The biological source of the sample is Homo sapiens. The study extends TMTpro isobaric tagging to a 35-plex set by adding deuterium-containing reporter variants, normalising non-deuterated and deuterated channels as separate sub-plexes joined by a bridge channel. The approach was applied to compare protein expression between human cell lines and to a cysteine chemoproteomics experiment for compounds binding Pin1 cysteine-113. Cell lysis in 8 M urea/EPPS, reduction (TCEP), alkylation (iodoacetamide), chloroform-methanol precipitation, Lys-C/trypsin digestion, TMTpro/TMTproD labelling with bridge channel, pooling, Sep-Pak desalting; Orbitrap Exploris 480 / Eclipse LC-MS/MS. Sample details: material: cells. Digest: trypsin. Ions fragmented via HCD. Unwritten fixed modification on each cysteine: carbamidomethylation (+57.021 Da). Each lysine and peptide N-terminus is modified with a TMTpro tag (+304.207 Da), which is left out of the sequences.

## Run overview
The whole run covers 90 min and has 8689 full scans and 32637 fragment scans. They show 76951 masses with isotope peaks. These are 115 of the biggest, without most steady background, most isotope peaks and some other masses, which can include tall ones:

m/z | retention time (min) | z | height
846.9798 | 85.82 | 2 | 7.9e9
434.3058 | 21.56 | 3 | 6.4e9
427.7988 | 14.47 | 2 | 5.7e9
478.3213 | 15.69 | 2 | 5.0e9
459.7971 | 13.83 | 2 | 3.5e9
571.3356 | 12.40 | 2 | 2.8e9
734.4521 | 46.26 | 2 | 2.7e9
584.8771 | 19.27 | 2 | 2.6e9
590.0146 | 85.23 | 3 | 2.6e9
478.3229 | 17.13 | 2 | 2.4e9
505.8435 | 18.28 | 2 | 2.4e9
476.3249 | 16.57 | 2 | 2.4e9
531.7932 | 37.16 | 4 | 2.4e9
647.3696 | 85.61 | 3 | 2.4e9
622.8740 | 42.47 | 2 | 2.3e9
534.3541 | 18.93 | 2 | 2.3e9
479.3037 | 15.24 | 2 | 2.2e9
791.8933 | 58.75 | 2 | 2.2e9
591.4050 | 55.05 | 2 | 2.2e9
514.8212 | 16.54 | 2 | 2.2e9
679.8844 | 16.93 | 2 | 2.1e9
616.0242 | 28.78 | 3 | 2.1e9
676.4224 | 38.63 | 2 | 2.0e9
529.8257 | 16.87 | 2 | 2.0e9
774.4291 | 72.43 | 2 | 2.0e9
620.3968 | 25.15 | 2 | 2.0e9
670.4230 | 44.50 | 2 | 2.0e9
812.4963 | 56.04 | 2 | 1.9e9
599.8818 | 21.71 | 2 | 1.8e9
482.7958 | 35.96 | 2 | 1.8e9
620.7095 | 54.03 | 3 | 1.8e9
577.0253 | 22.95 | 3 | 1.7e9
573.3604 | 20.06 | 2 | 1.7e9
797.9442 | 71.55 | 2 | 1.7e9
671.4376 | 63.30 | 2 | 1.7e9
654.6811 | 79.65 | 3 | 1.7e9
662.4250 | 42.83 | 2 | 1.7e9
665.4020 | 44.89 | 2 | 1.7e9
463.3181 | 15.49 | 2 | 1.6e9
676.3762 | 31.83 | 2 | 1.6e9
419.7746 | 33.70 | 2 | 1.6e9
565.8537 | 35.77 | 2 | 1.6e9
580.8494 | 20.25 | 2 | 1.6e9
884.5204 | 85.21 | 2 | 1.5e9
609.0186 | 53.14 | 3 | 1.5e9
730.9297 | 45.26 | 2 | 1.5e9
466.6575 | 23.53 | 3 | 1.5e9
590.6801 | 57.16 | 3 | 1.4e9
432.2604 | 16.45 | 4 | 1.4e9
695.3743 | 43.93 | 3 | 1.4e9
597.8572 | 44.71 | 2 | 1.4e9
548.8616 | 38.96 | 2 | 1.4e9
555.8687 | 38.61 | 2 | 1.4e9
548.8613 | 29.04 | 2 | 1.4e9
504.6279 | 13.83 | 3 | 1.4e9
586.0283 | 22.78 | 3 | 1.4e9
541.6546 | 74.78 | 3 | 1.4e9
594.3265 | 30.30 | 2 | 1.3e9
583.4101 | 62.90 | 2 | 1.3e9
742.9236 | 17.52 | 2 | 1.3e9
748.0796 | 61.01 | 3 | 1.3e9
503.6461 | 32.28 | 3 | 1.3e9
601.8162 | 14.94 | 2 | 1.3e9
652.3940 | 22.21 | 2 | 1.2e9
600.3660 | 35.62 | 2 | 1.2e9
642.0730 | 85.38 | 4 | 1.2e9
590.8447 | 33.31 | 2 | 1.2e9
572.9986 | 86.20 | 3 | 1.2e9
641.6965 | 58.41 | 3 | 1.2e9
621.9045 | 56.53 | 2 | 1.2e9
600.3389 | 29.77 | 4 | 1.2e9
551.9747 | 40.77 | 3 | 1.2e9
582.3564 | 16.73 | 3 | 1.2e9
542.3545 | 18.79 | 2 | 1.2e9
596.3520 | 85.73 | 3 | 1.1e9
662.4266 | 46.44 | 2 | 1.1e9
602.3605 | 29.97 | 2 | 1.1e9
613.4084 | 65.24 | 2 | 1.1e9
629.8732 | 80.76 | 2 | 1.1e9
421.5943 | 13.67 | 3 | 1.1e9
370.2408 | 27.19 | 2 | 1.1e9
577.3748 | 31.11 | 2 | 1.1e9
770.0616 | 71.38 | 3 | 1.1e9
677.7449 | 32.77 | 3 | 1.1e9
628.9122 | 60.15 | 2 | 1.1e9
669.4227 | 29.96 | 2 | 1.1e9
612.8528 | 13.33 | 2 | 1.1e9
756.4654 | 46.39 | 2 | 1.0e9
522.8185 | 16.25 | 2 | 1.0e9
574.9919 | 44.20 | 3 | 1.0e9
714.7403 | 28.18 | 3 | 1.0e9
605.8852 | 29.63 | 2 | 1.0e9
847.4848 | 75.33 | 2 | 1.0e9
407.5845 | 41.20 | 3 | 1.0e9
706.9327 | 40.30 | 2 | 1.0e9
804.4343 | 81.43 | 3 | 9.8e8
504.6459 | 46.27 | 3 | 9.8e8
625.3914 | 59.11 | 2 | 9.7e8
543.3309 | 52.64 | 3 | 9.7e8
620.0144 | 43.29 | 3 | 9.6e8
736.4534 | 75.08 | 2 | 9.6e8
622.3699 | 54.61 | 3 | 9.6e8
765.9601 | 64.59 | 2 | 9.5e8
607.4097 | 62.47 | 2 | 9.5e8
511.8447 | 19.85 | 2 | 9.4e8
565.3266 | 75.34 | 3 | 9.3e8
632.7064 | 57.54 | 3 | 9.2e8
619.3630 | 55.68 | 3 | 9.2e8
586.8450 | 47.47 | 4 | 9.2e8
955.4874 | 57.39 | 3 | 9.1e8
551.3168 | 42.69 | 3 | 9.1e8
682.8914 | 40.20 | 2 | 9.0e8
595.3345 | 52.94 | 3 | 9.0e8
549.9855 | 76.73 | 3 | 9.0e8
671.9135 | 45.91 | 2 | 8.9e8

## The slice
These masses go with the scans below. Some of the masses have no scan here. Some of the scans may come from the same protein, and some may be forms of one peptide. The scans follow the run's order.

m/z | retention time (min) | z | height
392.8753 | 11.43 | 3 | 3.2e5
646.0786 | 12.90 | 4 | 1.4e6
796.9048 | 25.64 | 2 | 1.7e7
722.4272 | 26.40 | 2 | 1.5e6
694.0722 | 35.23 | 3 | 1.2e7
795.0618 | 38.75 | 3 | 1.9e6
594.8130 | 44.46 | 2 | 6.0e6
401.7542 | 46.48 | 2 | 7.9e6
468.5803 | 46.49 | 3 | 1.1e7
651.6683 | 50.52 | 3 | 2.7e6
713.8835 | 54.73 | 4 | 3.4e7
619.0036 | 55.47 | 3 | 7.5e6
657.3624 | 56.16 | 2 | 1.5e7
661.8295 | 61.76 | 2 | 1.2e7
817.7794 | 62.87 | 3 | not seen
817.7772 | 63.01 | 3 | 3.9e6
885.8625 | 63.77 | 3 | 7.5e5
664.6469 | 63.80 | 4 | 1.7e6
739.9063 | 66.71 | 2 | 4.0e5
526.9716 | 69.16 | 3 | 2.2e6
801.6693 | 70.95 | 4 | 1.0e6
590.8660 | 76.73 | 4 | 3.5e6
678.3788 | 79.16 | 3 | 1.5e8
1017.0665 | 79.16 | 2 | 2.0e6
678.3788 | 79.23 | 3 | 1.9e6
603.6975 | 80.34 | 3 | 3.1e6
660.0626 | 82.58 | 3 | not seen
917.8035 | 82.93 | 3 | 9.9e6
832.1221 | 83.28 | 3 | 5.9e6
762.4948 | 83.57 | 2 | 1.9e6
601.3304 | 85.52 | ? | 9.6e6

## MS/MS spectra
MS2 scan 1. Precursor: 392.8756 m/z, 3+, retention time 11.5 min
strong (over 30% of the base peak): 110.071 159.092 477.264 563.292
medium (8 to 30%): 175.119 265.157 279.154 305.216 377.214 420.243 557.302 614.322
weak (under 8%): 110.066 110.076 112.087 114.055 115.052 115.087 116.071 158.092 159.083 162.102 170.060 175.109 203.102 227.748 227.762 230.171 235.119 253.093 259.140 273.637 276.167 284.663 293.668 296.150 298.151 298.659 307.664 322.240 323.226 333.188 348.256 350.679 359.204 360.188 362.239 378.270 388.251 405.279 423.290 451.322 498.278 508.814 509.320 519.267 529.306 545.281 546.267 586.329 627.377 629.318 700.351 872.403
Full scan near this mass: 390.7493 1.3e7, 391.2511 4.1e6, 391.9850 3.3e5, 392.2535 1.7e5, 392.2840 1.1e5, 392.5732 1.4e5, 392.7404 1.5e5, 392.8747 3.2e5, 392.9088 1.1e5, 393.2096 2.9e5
Top hit: GDHWTTR
Confidence in the match: very high, 99%
Annotation: {"H immonium": 110.071, "R-NH3 immonium": 112.087, "y1-NH3": 158.092, "W immonium": 159.092, "int(TT-CO)": 175.109, "y1": 175.119, "int(TT)": 203.102, "int(DH)": 253.093, "y2-NH3": 259.140, "y4-NH3++": 273.637, "y2": 276.167, "b3-H2O++": 298.659, "intact tag": 305.216, "b3++": 307.664, "y5++": 350.679, "y3-H2O": 359.204, "y3-NH3": 360.188, "b1": 362.239, "y3": 377.214, "b2": 477.264, "y4-H2O": 545.281, "y4-NH3": 546.267, "y4": 563.292, "a3": 586.329, "b3": 614.322, "y5": 700.351}

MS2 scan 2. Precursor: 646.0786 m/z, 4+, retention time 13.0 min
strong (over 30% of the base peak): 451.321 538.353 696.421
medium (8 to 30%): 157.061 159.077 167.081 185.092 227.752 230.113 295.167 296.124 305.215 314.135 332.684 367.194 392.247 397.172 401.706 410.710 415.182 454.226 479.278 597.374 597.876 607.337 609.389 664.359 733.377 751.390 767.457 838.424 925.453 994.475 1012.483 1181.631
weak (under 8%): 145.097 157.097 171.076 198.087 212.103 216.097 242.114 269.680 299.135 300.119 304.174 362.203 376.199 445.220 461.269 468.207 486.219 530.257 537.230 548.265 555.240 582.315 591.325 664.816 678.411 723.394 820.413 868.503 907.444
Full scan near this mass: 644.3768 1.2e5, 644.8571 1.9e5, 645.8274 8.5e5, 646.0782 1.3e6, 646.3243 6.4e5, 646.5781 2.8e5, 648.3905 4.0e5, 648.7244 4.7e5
Top hit: SSQGSSSSTQSAPSETASASK as its M+1 isotope
Confidence in the match: very high, 99%
Annotation: {"int(PS-CO)": 157.097, "int(SA)": 159.077, "int(PS-H2O)": 167.081, "int(PS)": 185.092, "int(SQ-H2O)": 198.087, "int(TQ-H2O)": 212.103, "int(SQ)": 216.097, "int(TQ)": 230.113, "y2++": 269.680, "int(PSE-H2O)": 296.124, "intact tag": 305.215, "int(PSE)": 314.135, "b1": 392.247, "int(PSET)": 415.182, "y1": 451.321, "b2-H2O": 461.269, "b2": 479.278, "int(PSETA)": 486.219, "y2": 538.353, "y9-H2O++": 582.315, "y9++": 591.325, "b3": 607.337, "y3": 609.389, "b4": 664.359, "y4-H2O": 678.411, "y4": 696.421, "a5": 723.394, "b5-H2O": 733.377, "b5": 751.390, "y5": 767.457, "b6-H2O": 820.413, "b6": 838.424, "y6": 868.503, "b7-H2O": 907.444, "b7": 925.453, "b8-H2O": 994.475, "b8": 1012.483, "y9": 1181.631}

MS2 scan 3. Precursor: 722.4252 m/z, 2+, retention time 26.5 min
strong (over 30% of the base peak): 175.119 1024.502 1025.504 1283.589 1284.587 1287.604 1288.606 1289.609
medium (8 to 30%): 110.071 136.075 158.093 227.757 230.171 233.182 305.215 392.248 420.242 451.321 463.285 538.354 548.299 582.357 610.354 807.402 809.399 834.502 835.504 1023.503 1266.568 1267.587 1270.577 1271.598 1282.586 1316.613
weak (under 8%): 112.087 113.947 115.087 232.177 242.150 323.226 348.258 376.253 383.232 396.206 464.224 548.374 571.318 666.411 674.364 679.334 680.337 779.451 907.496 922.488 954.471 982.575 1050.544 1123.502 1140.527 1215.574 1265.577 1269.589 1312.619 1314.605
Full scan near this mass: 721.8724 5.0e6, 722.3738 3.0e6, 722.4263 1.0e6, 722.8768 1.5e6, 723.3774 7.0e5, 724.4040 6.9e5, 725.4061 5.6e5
Top hit: SAFPAQSK
Confidence in the match: high, 90%
Annotation: {"intact tag": 305.215, "b1": 392.248, "y1": 451.321, "b2": 463.285, "y2": 538.354, "a3": 582.357, "b3": 610.354, "y3": 666.411, "y5": 834.502}

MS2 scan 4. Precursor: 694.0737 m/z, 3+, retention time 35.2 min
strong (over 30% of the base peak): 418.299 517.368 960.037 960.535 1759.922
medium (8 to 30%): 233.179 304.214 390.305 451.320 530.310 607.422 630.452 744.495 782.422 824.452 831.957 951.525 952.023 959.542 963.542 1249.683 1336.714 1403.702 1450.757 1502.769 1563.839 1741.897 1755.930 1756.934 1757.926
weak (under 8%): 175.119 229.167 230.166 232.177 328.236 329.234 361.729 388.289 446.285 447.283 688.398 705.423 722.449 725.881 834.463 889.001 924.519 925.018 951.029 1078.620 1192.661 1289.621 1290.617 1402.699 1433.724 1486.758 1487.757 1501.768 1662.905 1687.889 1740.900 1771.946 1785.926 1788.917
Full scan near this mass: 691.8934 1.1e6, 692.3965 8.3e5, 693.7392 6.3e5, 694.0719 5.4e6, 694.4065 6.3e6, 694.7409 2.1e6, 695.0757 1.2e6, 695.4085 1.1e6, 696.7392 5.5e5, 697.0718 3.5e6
Top hit: LVINSGNGAVEDRK
Confidence in the match: very high, 99%
Annotation: {"y2++": 304.214, "y3++": 361.729, "a1": 390.305, "b1": 418.299, "y1": 451.320, "b2": 517.368, "y2": 607.422, "b3": 630.452, "precursor-NH3+++": 688.398, "y3-NH3": 705.423, "y3": 722.449, "y11++": 725.881, "b4": 744.495, "y12++": 782.422, "y13++": 831.957, "y4-NH3": 834.463, "y7": 1078.620, "y8": 1192.661, "y9": 1249.683, "y10": 1336.714, "y11-NH3": 1433.724, "y11": 1450.757, "y12": 1563.839, "y13": 1662.905}

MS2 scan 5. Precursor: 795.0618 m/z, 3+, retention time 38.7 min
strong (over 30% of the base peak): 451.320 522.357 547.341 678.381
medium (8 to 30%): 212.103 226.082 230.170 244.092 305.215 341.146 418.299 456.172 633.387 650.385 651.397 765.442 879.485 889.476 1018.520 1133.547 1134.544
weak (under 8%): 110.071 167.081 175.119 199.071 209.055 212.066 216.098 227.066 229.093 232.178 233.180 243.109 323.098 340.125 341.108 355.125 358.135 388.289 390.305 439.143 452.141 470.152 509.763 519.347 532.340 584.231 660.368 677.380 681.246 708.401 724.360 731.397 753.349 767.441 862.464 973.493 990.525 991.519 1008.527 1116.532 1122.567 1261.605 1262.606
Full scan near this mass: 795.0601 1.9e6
Top hit: LEMPNEDQNENNEAK
Confidence in the match: very high, 99%
Annotation: {"int(PN)": 212.103, "int(NE-CO)": 216.098, "int(NE-H2O)": 226.082, "int(NN)": 229.093, "int(QN)": 243.109, "int(NE)": 244.092, "intact tag": 305.215, "int(PNE)": 341.146, "int(DQN)": 358.135, "a1": 390.305, "b1": 418.299, "y1": 451.320, "int(PNED)": 456.172, "a2": 519.347, "y2": 522.357, "b2": 547.341, "int(PNEDQ)": 584.231, "y3-H2O": 633.387, "a3": 650.385, "y3": 651.397, "b3-H2O": 660.368, "b3": 678.381, "y4": 765.442, "y5-NH3": 862.464, "y5": 879.485, "b5": 889.476, "y6-H2O": 990.525, "y6": 1008.527, "b6": 1018.520, "y7": 1122.567, "b7": 1133.547, "b7 iso1": 1134.544, "b8": 1261.605, "b8 iso1": 1262.606}

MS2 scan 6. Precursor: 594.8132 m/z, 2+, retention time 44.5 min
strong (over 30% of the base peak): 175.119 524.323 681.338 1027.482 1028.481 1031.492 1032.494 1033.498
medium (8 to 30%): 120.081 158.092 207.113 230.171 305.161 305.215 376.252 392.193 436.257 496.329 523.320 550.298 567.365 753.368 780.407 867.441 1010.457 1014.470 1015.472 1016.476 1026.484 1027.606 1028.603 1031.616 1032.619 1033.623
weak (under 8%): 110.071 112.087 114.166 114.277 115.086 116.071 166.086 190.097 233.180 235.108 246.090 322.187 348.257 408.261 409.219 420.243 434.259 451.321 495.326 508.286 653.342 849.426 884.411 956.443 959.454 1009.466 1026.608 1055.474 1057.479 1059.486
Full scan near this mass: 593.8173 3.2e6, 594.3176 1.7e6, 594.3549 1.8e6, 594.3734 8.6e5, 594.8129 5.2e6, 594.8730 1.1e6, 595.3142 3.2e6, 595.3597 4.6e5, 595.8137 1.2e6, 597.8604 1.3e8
Top hit: MGGMVSFR
Confidence in the match: very high, 99%
Annotation: {"R-NH3 immonium": 112.087, "F immonium": 120.081, "y1-NH3": 158.092, "y1": 175.119, "int(GGM)": 246.090, "y2-NH3": 305.161, "intact tag": 305.215, "y2": 322.187, "y3-NH3": 392.193, "a1": 408.261, "y3": 409.219, "b1": 436.257, "y4": 508.286, "b3": 550.298, "a4": 653.342, "b4": 681.338, "y7": 753.368, "b5": 780.407, "b6-H2O": 849.426, "b6": 867.441}

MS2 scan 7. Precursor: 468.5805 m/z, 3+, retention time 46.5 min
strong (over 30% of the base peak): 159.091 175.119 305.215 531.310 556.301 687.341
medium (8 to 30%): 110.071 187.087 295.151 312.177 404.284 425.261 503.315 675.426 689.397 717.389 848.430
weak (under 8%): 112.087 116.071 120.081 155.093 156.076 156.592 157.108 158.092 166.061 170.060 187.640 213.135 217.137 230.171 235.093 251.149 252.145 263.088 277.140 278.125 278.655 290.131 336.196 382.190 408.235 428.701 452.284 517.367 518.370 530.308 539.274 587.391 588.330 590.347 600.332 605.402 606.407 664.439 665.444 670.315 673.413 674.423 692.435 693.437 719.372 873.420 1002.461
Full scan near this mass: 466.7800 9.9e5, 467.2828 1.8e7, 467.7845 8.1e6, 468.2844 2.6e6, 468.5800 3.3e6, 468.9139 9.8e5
Top hit: PEWMMIHR
Confidence in the match: very high, 99%
Annotation: {"H immonium": 110.071, "R-NH3 immonium": 112.087, "y2++": 156.592, "y1-H2O": 157.108, "y1-NH3": 158.092, "W immonium": 159.091, "y1": 175.119, "y3++": 213.135, "int(MM-CO)": 235.093, "int(IH)": 251.149, "int(MM)": 263.088, "y4++": 278.655, "y2-NH3": 295.151, "intact tag": 305.215, "y2": 312.177, "int(MIH)": 382.190, "y3-NH3": 408.235, "y3": 425.261, "y6-NH3++": 428.701, "a2": 503.315, "b2": 531.310, "y4-NH3": 539.274, "y4": 556.301, "y5-NH3": 670.315, "y5": 687.341, "a3": 689.397, "b3": 717.389, "b4": 848.430, "y6": 873.420, "y7": 1002.461}

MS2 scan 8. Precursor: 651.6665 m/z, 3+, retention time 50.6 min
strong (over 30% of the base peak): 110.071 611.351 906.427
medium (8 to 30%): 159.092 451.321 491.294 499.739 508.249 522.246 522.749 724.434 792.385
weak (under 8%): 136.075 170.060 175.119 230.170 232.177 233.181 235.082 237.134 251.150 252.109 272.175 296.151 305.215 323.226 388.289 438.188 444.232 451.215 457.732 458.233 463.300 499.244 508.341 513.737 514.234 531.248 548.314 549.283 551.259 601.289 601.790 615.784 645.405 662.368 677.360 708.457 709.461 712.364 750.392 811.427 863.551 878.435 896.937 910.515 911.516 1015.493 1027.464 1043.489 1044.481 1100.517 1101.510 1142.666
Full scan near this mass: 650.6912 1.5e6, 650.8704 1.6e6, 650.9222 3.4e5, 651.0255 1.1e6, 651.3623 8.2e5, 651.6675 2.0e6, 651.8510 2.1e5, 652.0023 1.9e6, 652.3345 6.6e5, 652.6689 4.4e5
Top hit: WGEDNHWICK
Confidence in the match: very high, 99%
Annotation: {"H immonium": 110.071, "W immonium": 159.092, "int(NH)": 252.109, "intact tag": 305.215, "int(NHW)": 438.188, "y1": 451.321, "a1": 463.300, "b1": 491.294, "b6-NH3++": 513.737, "b6-NH3++ iso1": 514.234, "b6++": 522.246, "b2": 548.314, "y2": 611.351, "b3": 677.360, "y3": 724.434, "b4": 792.385, "a5": 878.435, "b5": 906.427, "y4": 910.515, "y4 iso1": 911.516, "a6": 1015.493, "b6": 1043.489}

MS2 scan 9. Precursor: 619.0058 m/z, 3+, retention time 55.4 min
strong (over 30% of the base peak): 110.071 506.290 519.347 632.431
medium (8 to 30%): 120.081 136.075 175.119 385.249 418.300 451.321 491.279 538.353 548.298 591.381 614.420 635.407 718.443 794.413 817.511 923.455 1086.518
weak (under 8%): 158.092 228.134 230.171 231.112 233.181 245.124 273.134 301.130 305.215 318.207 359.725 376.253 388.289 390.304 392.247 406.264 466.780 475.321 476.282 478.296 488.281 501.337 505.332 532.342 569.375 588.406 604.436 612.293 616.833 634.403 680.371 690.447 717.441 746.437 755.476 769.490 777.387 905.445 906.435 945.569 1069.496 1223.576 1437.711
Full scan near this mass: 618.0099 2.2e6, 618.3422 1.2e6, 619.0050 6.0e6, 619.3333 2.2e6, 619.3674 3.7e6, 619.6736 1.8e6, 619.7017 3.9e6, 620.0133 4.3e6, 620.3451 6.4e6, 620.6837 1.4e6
Top hit: LTIHYENGFTISR
Confidence in the match: very high, 99%
Annotation: {"H immonium": 110.071, "F immonium": 120.081, "Y immonium": 136.075, "y1-NH3": 158.092, "y1": 175.119, "y2-NH3": 245.124, "int(HY-CO)": 273.134, "int(HY)": 301.130, "intact tag": 305.215, "b4++": 385.249, "a1": 390.304, "b1": 418.300, "b5++": 466.780, "y4": 476.282, "b2-H2O": 501.337, "b2": 519.347, "a3": 604.436, "y10++": 612.293, "b3-H2O": 614.420, "b8++": 616.833, "b3": 632.431, "y6": 680.371, "b4": 769.490, "y7-NH3": 777.387, "y7": 794.413, "y8-H2O": 905.445, "y8-NH3": 906.435, "y8": 923.455, "y9-NH3": 1069.496, "y9": 1086.518, "y10": 1223.576, "y12": 1437.711}
Likely also present: TVNVVQFEPSK (3+), giving y1 451.321, b2 505.332, y2 538.353, y3 635.407, b4 718.443, b5 817.511, b6 945.569

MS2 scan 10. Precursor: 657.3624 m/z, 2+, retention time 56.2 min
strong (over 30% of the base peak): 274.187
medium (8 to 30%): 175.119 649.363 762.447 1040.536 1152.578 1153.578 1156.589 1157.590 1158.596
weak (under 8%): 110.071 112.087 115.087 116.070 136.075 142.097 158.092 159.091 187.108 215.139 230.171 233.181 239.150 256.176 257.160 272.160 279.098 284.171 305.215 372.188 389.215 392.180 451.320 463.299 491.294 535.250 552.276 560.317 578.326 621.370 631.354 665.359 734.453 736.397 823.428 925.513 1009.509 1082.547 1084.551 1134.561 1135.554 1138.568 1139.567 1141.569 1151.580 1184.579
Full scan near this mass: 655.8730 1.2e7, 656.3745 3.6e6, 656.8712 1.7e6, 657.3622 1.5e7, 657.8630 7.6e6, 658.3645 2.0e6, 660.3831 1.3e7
Top hit: WSALYDVR
Confidence in the match: very high, 99%
Annotation: {"R-NH3 immonium": 112.087, "Y immonium": 136.075, "y1-NH3": 158.092, "W immonium": 159.091, "y1": 175.119, "y2-H2O": 256.176, "y2-NH3": 257.160, "int(SAL)": 272.160, "y2": 274.187, "int(YD)": 279.098, "intact tag": 305.215, "y3-NH3": 372.188, "y3": 389.215, "int(LYD)": 392.180, "a1": 463.299, "b1": 491.294, "y4-NH3": 535.250, "y4": 552.276, "b2-H2O": 560.317, "b2": 578.326, "a3": 621.370, "b3-H2O": 631.354, "b3": 649.363, "y5": 665.359, "a4": 734.453, "y6": 736.397, "b4": 762.447, "y7": 823.428, "b5": 925.513, "b6": 1040.536}

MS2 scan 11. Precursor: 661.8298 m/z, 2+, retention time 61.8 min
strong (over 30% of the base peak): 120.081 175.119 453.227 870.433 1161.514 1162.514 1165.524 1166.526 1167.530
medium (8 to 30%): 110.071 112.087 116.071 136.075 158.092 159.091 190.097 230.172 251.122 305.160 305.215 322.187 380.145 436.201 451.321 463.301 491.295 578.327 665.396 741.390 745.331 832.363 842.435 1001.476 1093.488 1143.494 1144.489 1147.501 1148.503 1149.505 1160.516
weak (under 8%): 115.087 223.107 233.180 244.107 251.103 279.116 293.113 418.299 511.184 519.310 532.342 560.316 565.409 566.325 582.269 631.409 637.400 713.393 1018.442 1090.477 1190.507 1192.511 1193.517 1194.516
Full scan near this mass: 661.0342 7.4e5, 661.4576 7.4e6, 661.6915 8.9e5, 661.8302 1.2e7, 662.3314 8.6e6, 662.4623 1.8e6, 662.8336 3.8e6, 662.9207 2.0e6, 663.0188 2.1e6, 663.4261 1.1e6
Top hit: WSYEMFR
Confidence in the match: very high, 99%
Annotation: {"R-NH3 immonium": 112.087, "F immonium": 120.081, "Y immonium": 136.075, "y1-NH3": 158.092, "W immonium": 159.091, "y1": 175.119, "y2-NH3": 305.160, "intact tag": 305.215, "y2": 322.187, "int(SYE)": 380.145, "y3-NH3": 436.201, "y3": 453.227, "a1": 463.301, "b1": 491.295, "int(SYEM)": 511.184, "b2-H2O": 560.316, "b2": 578.327, "y4": 582.269, "a3": 713.393, "b3": 741.390, "y5": 745.331, "y6": 832.363, "a4": 842.435, "b4": 870.433, "b5": 1001.476}

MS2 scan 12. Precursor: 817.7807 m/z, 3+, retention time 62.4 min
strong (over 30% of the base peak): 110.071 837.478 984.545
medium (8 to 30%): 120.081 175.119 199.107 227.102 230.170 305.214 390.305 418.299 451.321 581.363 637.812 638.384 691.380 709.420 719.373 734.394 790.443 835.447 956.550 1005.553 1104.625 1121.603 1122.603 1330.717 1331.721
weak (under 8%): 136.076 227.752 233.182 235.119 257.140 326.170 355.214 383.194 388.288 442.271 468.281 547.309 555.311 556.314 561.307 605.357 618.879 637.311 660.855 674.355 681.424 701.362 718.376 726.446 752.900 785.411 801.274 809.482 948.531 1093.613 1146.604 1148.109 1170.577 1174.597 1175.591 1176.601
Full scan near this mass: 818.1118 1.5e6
Top hit: LYGAQFHPEVGLTEN[-17.0265]GK
Confidence in the match: moderate, 70%
Annotation: {"H immonium": 110.071, "F immonium": 120.081, "Y immonium": 136.076, "int(PE-CO)": 199.107, "int(PE)": 227.102, "int(HP)": 235.119, "intact tag": 305.214, "int(PEV)": 326.170, "int(PEVG)": 383.194, "a1": 390.305, "b1": 418.299, "y1": 451.321, "b7++": 561.307, "b2": 581.363, "y3": 605.357, "b3": 638.384, "b9++": 674.355, "a4": 681.424, "b4": 709.420, "y4": 734.394, "a5": 809.482, "y5": 835.447, "b5": 837.478, "y6": 948.531, "a6": 956.550, "b6": 984.545, "y7": 1005.553, "a7": 1093.613, "y8": 1104.625, "b7": 1121.603, "b7 iso1": 1122.603, "y10": 1330.717, "y10 iso1": 1331.721}

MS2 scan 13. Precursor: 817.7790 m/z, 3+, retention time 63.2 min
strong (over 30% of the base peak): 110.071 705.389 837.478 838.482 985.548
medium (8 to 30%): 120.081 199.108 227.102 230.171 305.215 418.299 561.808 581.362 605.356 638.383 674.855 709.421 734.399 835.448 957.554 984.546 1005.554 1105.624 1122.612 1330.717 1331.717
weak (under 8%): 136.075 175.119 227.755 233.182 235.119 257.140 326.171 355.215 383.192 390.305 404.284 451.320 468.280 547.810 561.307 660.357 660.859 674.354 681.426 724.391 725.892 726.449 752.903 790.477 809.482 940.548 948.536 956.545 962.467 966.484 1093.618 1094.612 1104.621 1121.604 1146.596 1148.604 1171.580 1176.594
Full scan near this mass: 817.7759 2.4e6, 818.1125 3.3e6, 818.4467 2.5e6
Top hit: LYGAQFHPEVGLTEN[-17.0265]GK
Confidence in the match: moderate, 70%
Annotation: {"H immonium": 110.071, "F immonium": 120.081, "Y immonium": 136.075, "int(PE-CO)": 199.108, "int(PE)": 227.102, "int(HP)": 235.119, "intact tag": 305.215, "int(PEV)": 326.171, "int(PEVG)": 383.192, "a1": 390.305, "b1": 418.299, "y1": 451.320, "b7++": 561.307, "b2": 581.362, "y3": 605.356, "b3": 638.383, "b9++": 674.354, "a4": 681.426, "b4": 709.421, "y4": 734.399, "a5": 809.482, "y5": 835.448, "b5": 837.478, "b5 iso1": 838.482, "y6": 948.536, "b6": 984.546, "b6 iso1": 985.548, "y7": 1005.554, "a7": 1093.618, "y8": 1104.621, "y8 iso1": 1105.624, "b7": 1121.604, "y10": 1330.717, "y10 iso1": 1331.717}

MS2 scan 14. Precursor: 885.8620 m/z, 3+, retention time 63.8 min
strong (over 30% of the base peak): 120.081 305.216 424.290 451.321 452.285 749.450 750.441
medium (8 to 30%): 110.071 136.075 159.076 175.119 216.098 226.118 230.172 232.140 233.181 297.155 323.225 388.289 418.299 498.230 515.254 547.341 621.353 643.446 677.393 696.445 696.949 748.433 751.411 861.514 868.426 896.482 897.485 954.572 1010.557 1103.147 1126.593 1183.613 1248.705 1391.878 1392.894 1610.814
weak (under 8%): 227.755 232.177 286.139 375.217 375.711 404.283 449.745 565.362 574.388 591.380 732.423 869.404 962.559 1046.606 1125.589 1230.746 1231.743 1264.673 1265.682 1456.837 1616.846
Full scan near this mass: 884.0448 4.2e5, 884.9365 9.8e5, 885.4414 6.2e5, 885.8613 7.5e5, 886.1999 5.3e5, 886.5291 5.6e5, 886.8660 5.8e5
Top hit: FPQALTSNTPLKPSNK
Confidence in the match: very high, 99%
Annotation: {"F immonium": 120.081, "int(NT)": 216.098, "int(PQ)": 226.118, "int(PQA)": 297.155, "intact tag": 305.216, "a1": 424.290, "y1": 451.321, "b1": 452.285, "y2": 565.362, "y5++": 591.380, "int(PLK)": 643.446, "b3": 677.393, "y7++": 696.445, "y4-NH3": 732.423, "b4": 748.433, "y4": 749.450, "b5": 861.514, "y12++": 954.572, "b6": 962.559, "b15++": 1103.147, "b9": 1264.673, "b9 iso1": 1265.682, "y7": 1391.878, "b11-H2O": 1456.837}

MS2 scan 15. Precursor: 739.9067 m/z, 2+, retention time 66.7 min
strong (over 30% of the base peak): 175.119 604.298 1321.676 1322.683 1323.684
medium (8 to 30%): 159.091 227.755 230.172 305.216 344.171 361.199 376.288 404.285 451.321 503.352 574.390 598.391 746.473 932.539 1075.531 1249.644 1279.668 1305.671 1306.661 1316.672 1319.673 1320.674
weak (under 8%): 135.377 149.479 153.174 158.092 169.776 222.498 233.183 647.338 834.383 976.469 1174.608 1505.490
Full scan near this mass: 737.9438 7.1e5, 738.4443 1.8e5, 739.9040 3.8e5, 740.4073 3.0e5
Top hit: VVAATEGWWR
Confidence in the match: very high, 99%
Annotation: {"y1-NH3": 158.092, "W immonium": 159.091, "y1": 175.119, "intact tag": 305.216, "y2-NH3": 344.171, "y2": 361.199, "a1": 376.288, "b1": 404.285, "b2": 503.352, "b3": 574.390, "y4": 604.298, "b5": 746.473, "y6": 834.383, "b7": 932.539, "y8": 976.469, "y9": 1075.531}

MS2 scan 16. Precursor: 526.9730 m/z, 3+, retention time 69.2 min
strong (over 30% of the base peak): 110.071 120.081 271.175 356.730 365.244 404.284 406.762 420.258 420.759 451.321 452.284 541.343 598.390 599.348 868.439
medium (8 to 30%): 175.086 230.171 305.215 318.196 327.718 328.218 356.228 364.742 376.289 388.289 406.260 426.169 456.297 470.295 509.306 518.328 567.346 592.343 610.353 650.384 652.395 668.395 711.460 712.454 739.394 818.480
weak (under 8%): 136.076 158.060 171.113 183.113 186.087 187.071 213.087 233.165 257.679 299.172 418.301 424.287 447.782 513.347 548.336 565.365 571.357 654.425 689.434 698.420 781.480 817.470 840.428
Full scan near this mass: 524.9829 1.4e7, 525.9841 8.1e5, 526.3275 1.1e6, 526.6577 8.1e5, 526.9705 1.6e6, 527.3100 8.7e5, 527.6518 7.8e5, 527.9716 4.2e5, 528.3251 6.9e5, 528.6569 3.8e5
Top hit: FGTEELFK
Confidence in the match: very high, 99%
Annotation: {"F immonium": 120.081, "intact tag": 305.215, "y4++": 420.759, "a1": 424.287, "y1": 451.321, "b1": 452.284, "b2": 509.306, "b3-H2O": 592.343, "y2": 598.390, "b3": 610.353, "b4": 739.394, "b5": 868.439}

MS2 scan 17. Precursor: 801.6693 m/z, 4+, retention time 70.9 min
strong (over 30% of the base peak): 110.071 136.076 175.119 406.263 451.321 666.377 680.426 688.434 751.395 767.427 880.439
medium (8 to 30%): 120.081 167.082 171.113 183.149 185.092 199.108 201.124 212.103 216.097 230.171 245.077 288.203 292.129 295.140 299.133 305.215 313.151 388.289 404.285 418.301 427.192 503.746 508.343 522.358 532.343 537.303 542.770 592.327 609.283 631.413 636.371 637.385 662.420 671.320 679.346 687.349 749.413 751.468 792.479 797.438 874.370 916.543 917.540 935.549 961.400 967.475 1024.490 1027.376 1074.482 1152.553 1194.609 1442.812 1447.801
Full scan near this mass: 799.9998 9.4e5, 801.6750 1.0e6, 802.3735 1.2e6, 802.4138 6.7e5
Top hit: TPYTPNSQYQMLLDPTNPSAGTAK
Confidence in the match: high, 90%
Annotation: {"Y immonium": 136.076, "int(SAG)": 216.097, "int(TPN-H2O)": 295.140, "int(PNS)": 299.133, "intact tag": 305.215, "int(TPN)": 313.151, "b1": 406.263, "int(PNSQ)": 427.192, "y1": 451.321, "y2": 522.358, "y4-H2O": 662.420, "b3": 666.377, "y4": 680.426, "b4-H2O": 749.413, "y5": 751.468, "b4": 767.427, "y7-H2O": 917.540, "y7": 935.549}

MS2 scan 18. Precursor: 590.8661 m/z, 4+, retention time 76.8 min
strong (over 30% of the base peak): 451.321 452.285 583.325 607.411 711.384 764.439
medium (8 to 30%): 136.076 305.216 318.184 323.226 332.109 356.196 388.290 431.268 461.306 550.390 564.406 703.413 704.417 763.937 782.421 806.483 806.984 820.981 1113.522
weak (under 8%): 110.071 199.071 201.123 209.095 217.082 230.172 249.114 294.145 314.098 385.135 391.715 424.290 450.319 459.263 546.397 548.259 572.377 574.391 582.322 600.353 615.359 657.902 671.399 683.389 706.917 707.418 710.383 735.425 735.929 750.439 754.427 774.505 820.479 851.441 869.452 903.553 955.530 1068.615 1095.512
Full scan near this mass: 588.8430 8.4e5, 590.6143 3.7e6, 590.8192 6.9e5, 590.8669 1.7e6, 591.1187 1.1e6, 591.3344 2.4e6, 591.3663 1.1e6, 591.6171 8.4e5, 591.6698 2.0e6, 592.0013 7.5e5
Top hit: unknown

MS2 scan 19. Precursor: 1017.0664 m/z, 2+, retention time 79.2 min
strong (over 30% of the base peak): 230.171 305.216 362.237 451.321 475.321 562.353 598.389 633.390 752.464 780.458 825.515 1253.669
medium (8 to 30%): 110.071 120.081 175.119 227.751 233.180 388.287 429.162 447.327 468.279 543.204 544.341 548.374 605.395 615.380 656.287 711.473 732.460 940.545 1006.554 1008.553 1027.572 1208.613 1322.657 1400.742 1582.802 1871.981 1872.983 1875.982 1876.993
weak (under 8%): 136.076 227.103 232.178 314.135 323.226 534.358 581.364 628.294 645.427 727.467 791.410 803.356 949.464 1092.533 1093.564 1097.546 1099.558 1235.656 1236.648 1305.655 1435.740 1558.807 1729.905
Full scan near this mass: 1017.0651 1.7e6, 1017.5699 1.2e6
Top hit: GISAFPESDNLFK
Confidence in the match: very high, 99%
Annotation: {"F immonium": 120.081, "int(PE)": 227.103, "intact tag": 305.216, "int(PES)": 314.135, "b1": 362.237, "int(PESD)": 429.162, "a2": 447.327, "y1": 451.321, "b2": 475.321, "a3": 534.358, "int(PESDN)": 543.204, "b3-H2O": 544.341, "b3": 562.353, "y2-NH3": 581.364, "y2": 598.389, "a4": 605.395, "b4-H2O": 615.380, "b4": 633.390, "int(PESDNL)": 656.287, "y3": 711.473, "a5": 752.464, "b5": 780.458, "y4": 825.515, "y5": 940.545, "b7": 1006.554, "precursor-NH3++": 1008.553, "y6": 1027.572, "b9": 1208.613, "y8-H2O": 1235.656, "y8-NH3": 1236.648, "y8": 1253.669, "b10": 1322.657, "y9": 1400.742, "b11": 1435.740, "y11": 1558.807, "b12": 1582.802}

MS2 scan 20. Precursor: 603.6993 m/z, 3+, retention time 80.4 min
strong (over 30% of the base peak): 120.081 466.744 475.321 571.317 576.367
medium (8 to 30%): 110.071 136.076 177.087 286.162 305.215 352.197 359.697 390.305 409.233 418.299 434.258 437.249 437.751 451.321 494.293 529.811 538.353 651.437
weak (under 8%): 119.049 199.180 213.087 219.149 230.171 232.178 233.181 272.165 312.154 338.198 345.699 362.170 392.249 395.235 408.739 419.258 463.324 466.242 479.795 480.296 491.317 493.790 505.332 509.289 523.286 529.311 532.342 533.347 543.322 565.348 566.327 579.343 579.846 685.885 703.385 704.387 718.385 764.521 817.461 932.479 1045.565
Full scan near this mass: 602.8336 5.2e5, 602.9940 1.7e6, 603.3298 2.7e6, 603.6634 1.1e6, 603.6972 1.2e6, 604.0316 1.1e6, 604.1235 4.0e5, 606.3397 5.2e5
Top hit: ENRMPILISK
Confidence in the match: high, 95%
Annotation: {"intact tag": 305.215, "b1": 434.258, "y1": 451.321, "b5++": 466.744, "b6++": 523.286, "y2": 538.353, "b7-NH3++": 571.317, "b7++": 579.846, "y3": 651.437, "b3": 704.387, "y4": 764.521, "b5": 932.479, "b6": 1045.565}

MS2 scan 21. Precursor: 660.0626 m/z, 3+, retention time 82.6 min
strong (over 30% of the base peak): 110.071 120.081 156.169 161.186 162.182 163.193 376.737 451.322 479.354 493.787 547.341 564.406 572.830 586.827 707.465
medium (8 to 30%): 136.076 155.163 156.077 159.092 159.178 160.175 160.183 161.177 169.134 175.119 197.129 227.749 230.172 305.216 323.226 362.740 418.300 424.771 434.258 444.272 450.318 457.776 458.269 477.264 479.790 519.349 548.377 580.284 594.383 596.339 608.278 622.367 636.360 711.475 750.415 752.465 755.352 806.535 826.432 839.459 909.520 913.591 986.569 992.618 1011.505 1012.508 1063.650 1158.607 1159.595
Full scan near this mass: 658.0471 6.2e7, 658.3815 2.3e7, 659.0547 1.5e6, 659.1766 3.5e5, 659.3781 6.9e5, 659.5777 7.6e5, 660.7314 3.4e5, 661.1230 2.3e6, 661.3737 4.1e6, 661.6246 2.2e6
Top hit: none found

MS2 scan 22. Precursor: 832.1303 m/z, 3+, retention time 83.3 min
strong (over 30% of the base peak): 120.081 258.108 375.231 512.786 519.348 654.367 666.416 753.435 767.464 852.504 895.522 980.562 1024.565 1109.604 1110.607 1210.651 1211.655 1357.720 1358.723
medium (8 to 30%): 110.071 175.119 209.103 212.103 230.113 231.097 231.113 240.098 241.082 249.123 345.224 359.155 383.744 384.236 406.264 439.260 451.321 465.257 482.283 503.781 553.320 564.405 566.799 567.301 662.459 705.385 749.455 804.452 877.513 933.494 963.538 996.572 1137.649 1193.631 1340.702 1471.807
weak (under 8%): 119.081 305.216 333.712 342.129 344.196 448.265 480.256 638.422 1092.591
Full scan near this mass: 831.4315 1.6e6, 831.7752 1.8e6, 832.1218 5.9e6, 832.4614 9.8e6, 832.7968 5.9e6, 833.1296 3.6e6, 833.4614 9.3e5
Top hit: TIFTQEIFTEQVVTAHAVR
Confidence in the match: very high, 99%
Annotation: {"H immonium": 110.071, "F immonium": 120.081, "y1": 175.119, "int(AH)": 209.103, "int(TQ-H2O)": 212.103, "int(TQ)": 230.113, "int(TE)": 231.097, "int(FT-H2O)": 231.113, "int(QE-H2O)": 240.098, "int(FT)": 249.123, "int(QE)": 258.108, "intact tag": 305.216, "y3": 345.224, "int(TQE)": 359.155, "b1": 406.264, "y4-NH3": 465.257, "y4": 482.283, "b2": 519.348, "y5": 553.320, "a3": 638.422, "y6": 654.367, "b3": 666.416, "b4-H2O": 749.455, "y7": 753.435, "b4": 767.464, "y8": 852.504, "b5-H2O": 877.513, "b5": 895.522, "y9-NH3": 963.538, "y9": 980.562, "a6": 996.572, "b6": 1024.565, "y10": 1109.604, "y10 iso1": 1110.607, "b7": 1137.649, "y11-NH3": 1193.631, "y11": 1210.651, "y11 iso1": 1211.655, "y12-NH3": 1340.702, "y12": 1357.720, "y12 iso1": 1358.723}

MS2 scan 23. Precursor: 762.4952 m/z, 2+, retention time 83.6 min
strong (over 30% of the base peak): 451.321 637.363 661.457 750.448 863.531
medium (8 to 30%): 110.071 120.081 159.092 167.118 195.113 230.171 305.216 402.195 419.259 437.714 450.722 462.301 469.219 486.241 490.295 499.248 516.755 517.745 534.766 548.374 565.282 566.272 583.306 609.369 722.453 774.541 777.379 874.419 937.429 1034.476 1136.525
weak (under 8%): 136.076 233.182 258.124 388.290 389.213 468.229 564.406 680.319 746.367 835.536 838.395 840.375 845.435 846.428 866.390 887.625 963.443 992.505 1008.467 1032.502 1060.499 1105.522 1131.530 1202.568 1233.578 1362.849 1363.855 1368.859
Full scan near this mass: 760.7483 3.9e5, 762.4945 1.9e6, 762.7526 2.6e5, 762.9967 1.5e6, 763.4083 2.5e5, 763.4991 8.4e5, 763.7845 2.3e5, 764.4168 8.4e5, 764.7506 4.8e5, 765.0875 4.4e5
Top hit: NAFLLPIK
Confidence in the match: very high, 99%
Annotation: {"F immonium": 120.081, "intact tag": 305.216, "b1": 419.259, "y1": 451.321, "a2": 462.301, "b2": 490.295, "y2": 564.406, "a3": 609.369, "b3": 637.363, "y3": 661.457, "a4": 722.453, "b4": 750.448, "y4": 774.541, "a5": 835.536, "b5": 863.531, "y5": 887.625}

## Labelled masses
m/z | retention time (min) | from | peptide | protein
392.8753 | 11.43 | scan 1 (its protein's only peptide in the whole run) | GDHWTTR | EIF3G (rests on one peptide)
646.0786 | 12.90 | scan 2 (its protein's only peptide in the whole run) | SSQGSSSSTQSAPSETASASK as its M+1 isotope | ZMYND8 (rests on one peptide)
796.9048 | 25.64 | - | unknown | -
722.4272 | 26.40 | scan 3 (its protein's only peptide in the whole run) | SAFPAQSK | ZNF217 (rests on one peptide)
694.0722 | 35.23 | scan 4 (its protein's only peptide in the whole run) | LVINSGNGAVEDRK | CD44 (rests on one peptide)
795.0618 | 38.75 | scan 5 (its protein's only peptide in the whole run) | LEMPNEDQNENNEAK | RPUSD4 (rests on one peptide)
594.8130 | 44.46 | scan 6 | MGGMVSFR | ACACA
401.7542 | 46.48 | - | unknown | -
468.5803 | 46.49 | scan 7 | PEWMMIHR | CHD4 (or a close relative)
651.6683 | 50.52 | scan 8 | WGEDNHWICK | TTLL12
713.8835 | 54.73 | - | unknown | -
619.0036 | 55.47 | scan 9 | LTIHYENGFTISR | SNTB2
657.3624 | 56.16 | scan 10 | WSALYDVR | UBE2C
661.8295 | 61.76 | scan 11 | WSYEMFR | ACACA
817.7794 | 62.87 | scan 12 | LYGAQFHPEVGLTEN[-17.0265]GK (uncertain) | GMPS, if the peptide is right
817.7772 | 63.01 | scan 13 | LYGAQFHPEVGLTEN[-17.0265]GK (uncertain) | GMPS, if the peptide is right
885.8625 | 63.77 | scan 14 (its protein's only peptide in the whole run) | FPQALTSNTPLKPSNK | LEMD3 (rests on one peptide)
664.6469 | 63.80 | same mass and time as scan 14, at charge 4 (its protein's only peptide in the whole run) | FPQALTSNTPLKPSNK | LEMD3 (rests on one peptide)
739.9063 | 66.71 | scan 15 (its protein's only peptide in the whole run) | VVAATEGWWR | FUZ (rests on one peptide)
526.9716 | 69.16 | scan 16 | FGTEELFK | CHD4 (or a close relative)
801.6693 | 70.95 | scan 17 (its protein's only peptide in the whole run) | TPYTPNSQYQMLLDPTNPSAGTAK | ZMYND8 (rests on one peptide)
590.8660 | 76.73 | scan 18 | unknown | -
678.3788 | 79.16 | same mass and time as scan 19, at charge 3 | GISAFPESDNLFK | UBE2C
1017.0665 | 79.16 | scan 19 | GISAFPESDNLFK | UBE2C
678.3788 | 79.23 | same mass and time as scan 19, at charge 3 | GISAFPESDNLFK | UBE2C
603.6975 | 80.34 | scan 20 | ENRMPILISK | SNTB2
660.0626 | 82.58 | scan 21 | unknown | -
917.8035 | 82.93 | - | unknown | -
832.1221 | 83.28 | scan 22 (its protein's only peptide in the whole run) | TIFTQEIFTEQVVTAHAVR | INTS2 (rests on one peptide)
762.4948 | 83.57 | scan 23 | NAFLLPIK | GMPS
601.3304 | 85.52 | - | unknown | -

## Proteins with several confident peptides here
- Scans 2 and 17: 2 peptides of MYND-type zinc finger-containing chromatin reader ZMYND8 (ZMYND8, Q9ULU4). These scans cover residues 367-390 and 1085-1105 of its 1186 residues.
- Scans 6 and 11: 2 peptides of Acetyl-CoA carboxylase 1 (ACACA, Q13085). These scans cover residues 140-146 and 1233-1240 of its 2346 residues.
- Scans 7 and 16: 2 peptides of Chromodomain-helicase-DNA-binding protein 4 (CHD4, Q14839). These scans cover residues 619-626 and 1221-1228 of its 1912 residues. Each could also come from a close relative.
- Scans 9 and 20: 2 peptides of Beta-2-syntrophin (SNTB2, Q13425). These scans cover residues 135-144 and 459-471 of its 540 residues.
- Scans 10 and 19: 2 peptides of Ubiquitin-conjugating enzyme E2 C (UBE2C, O00762). These scans cover residues 49-61 and 122-129 of its 179 residues.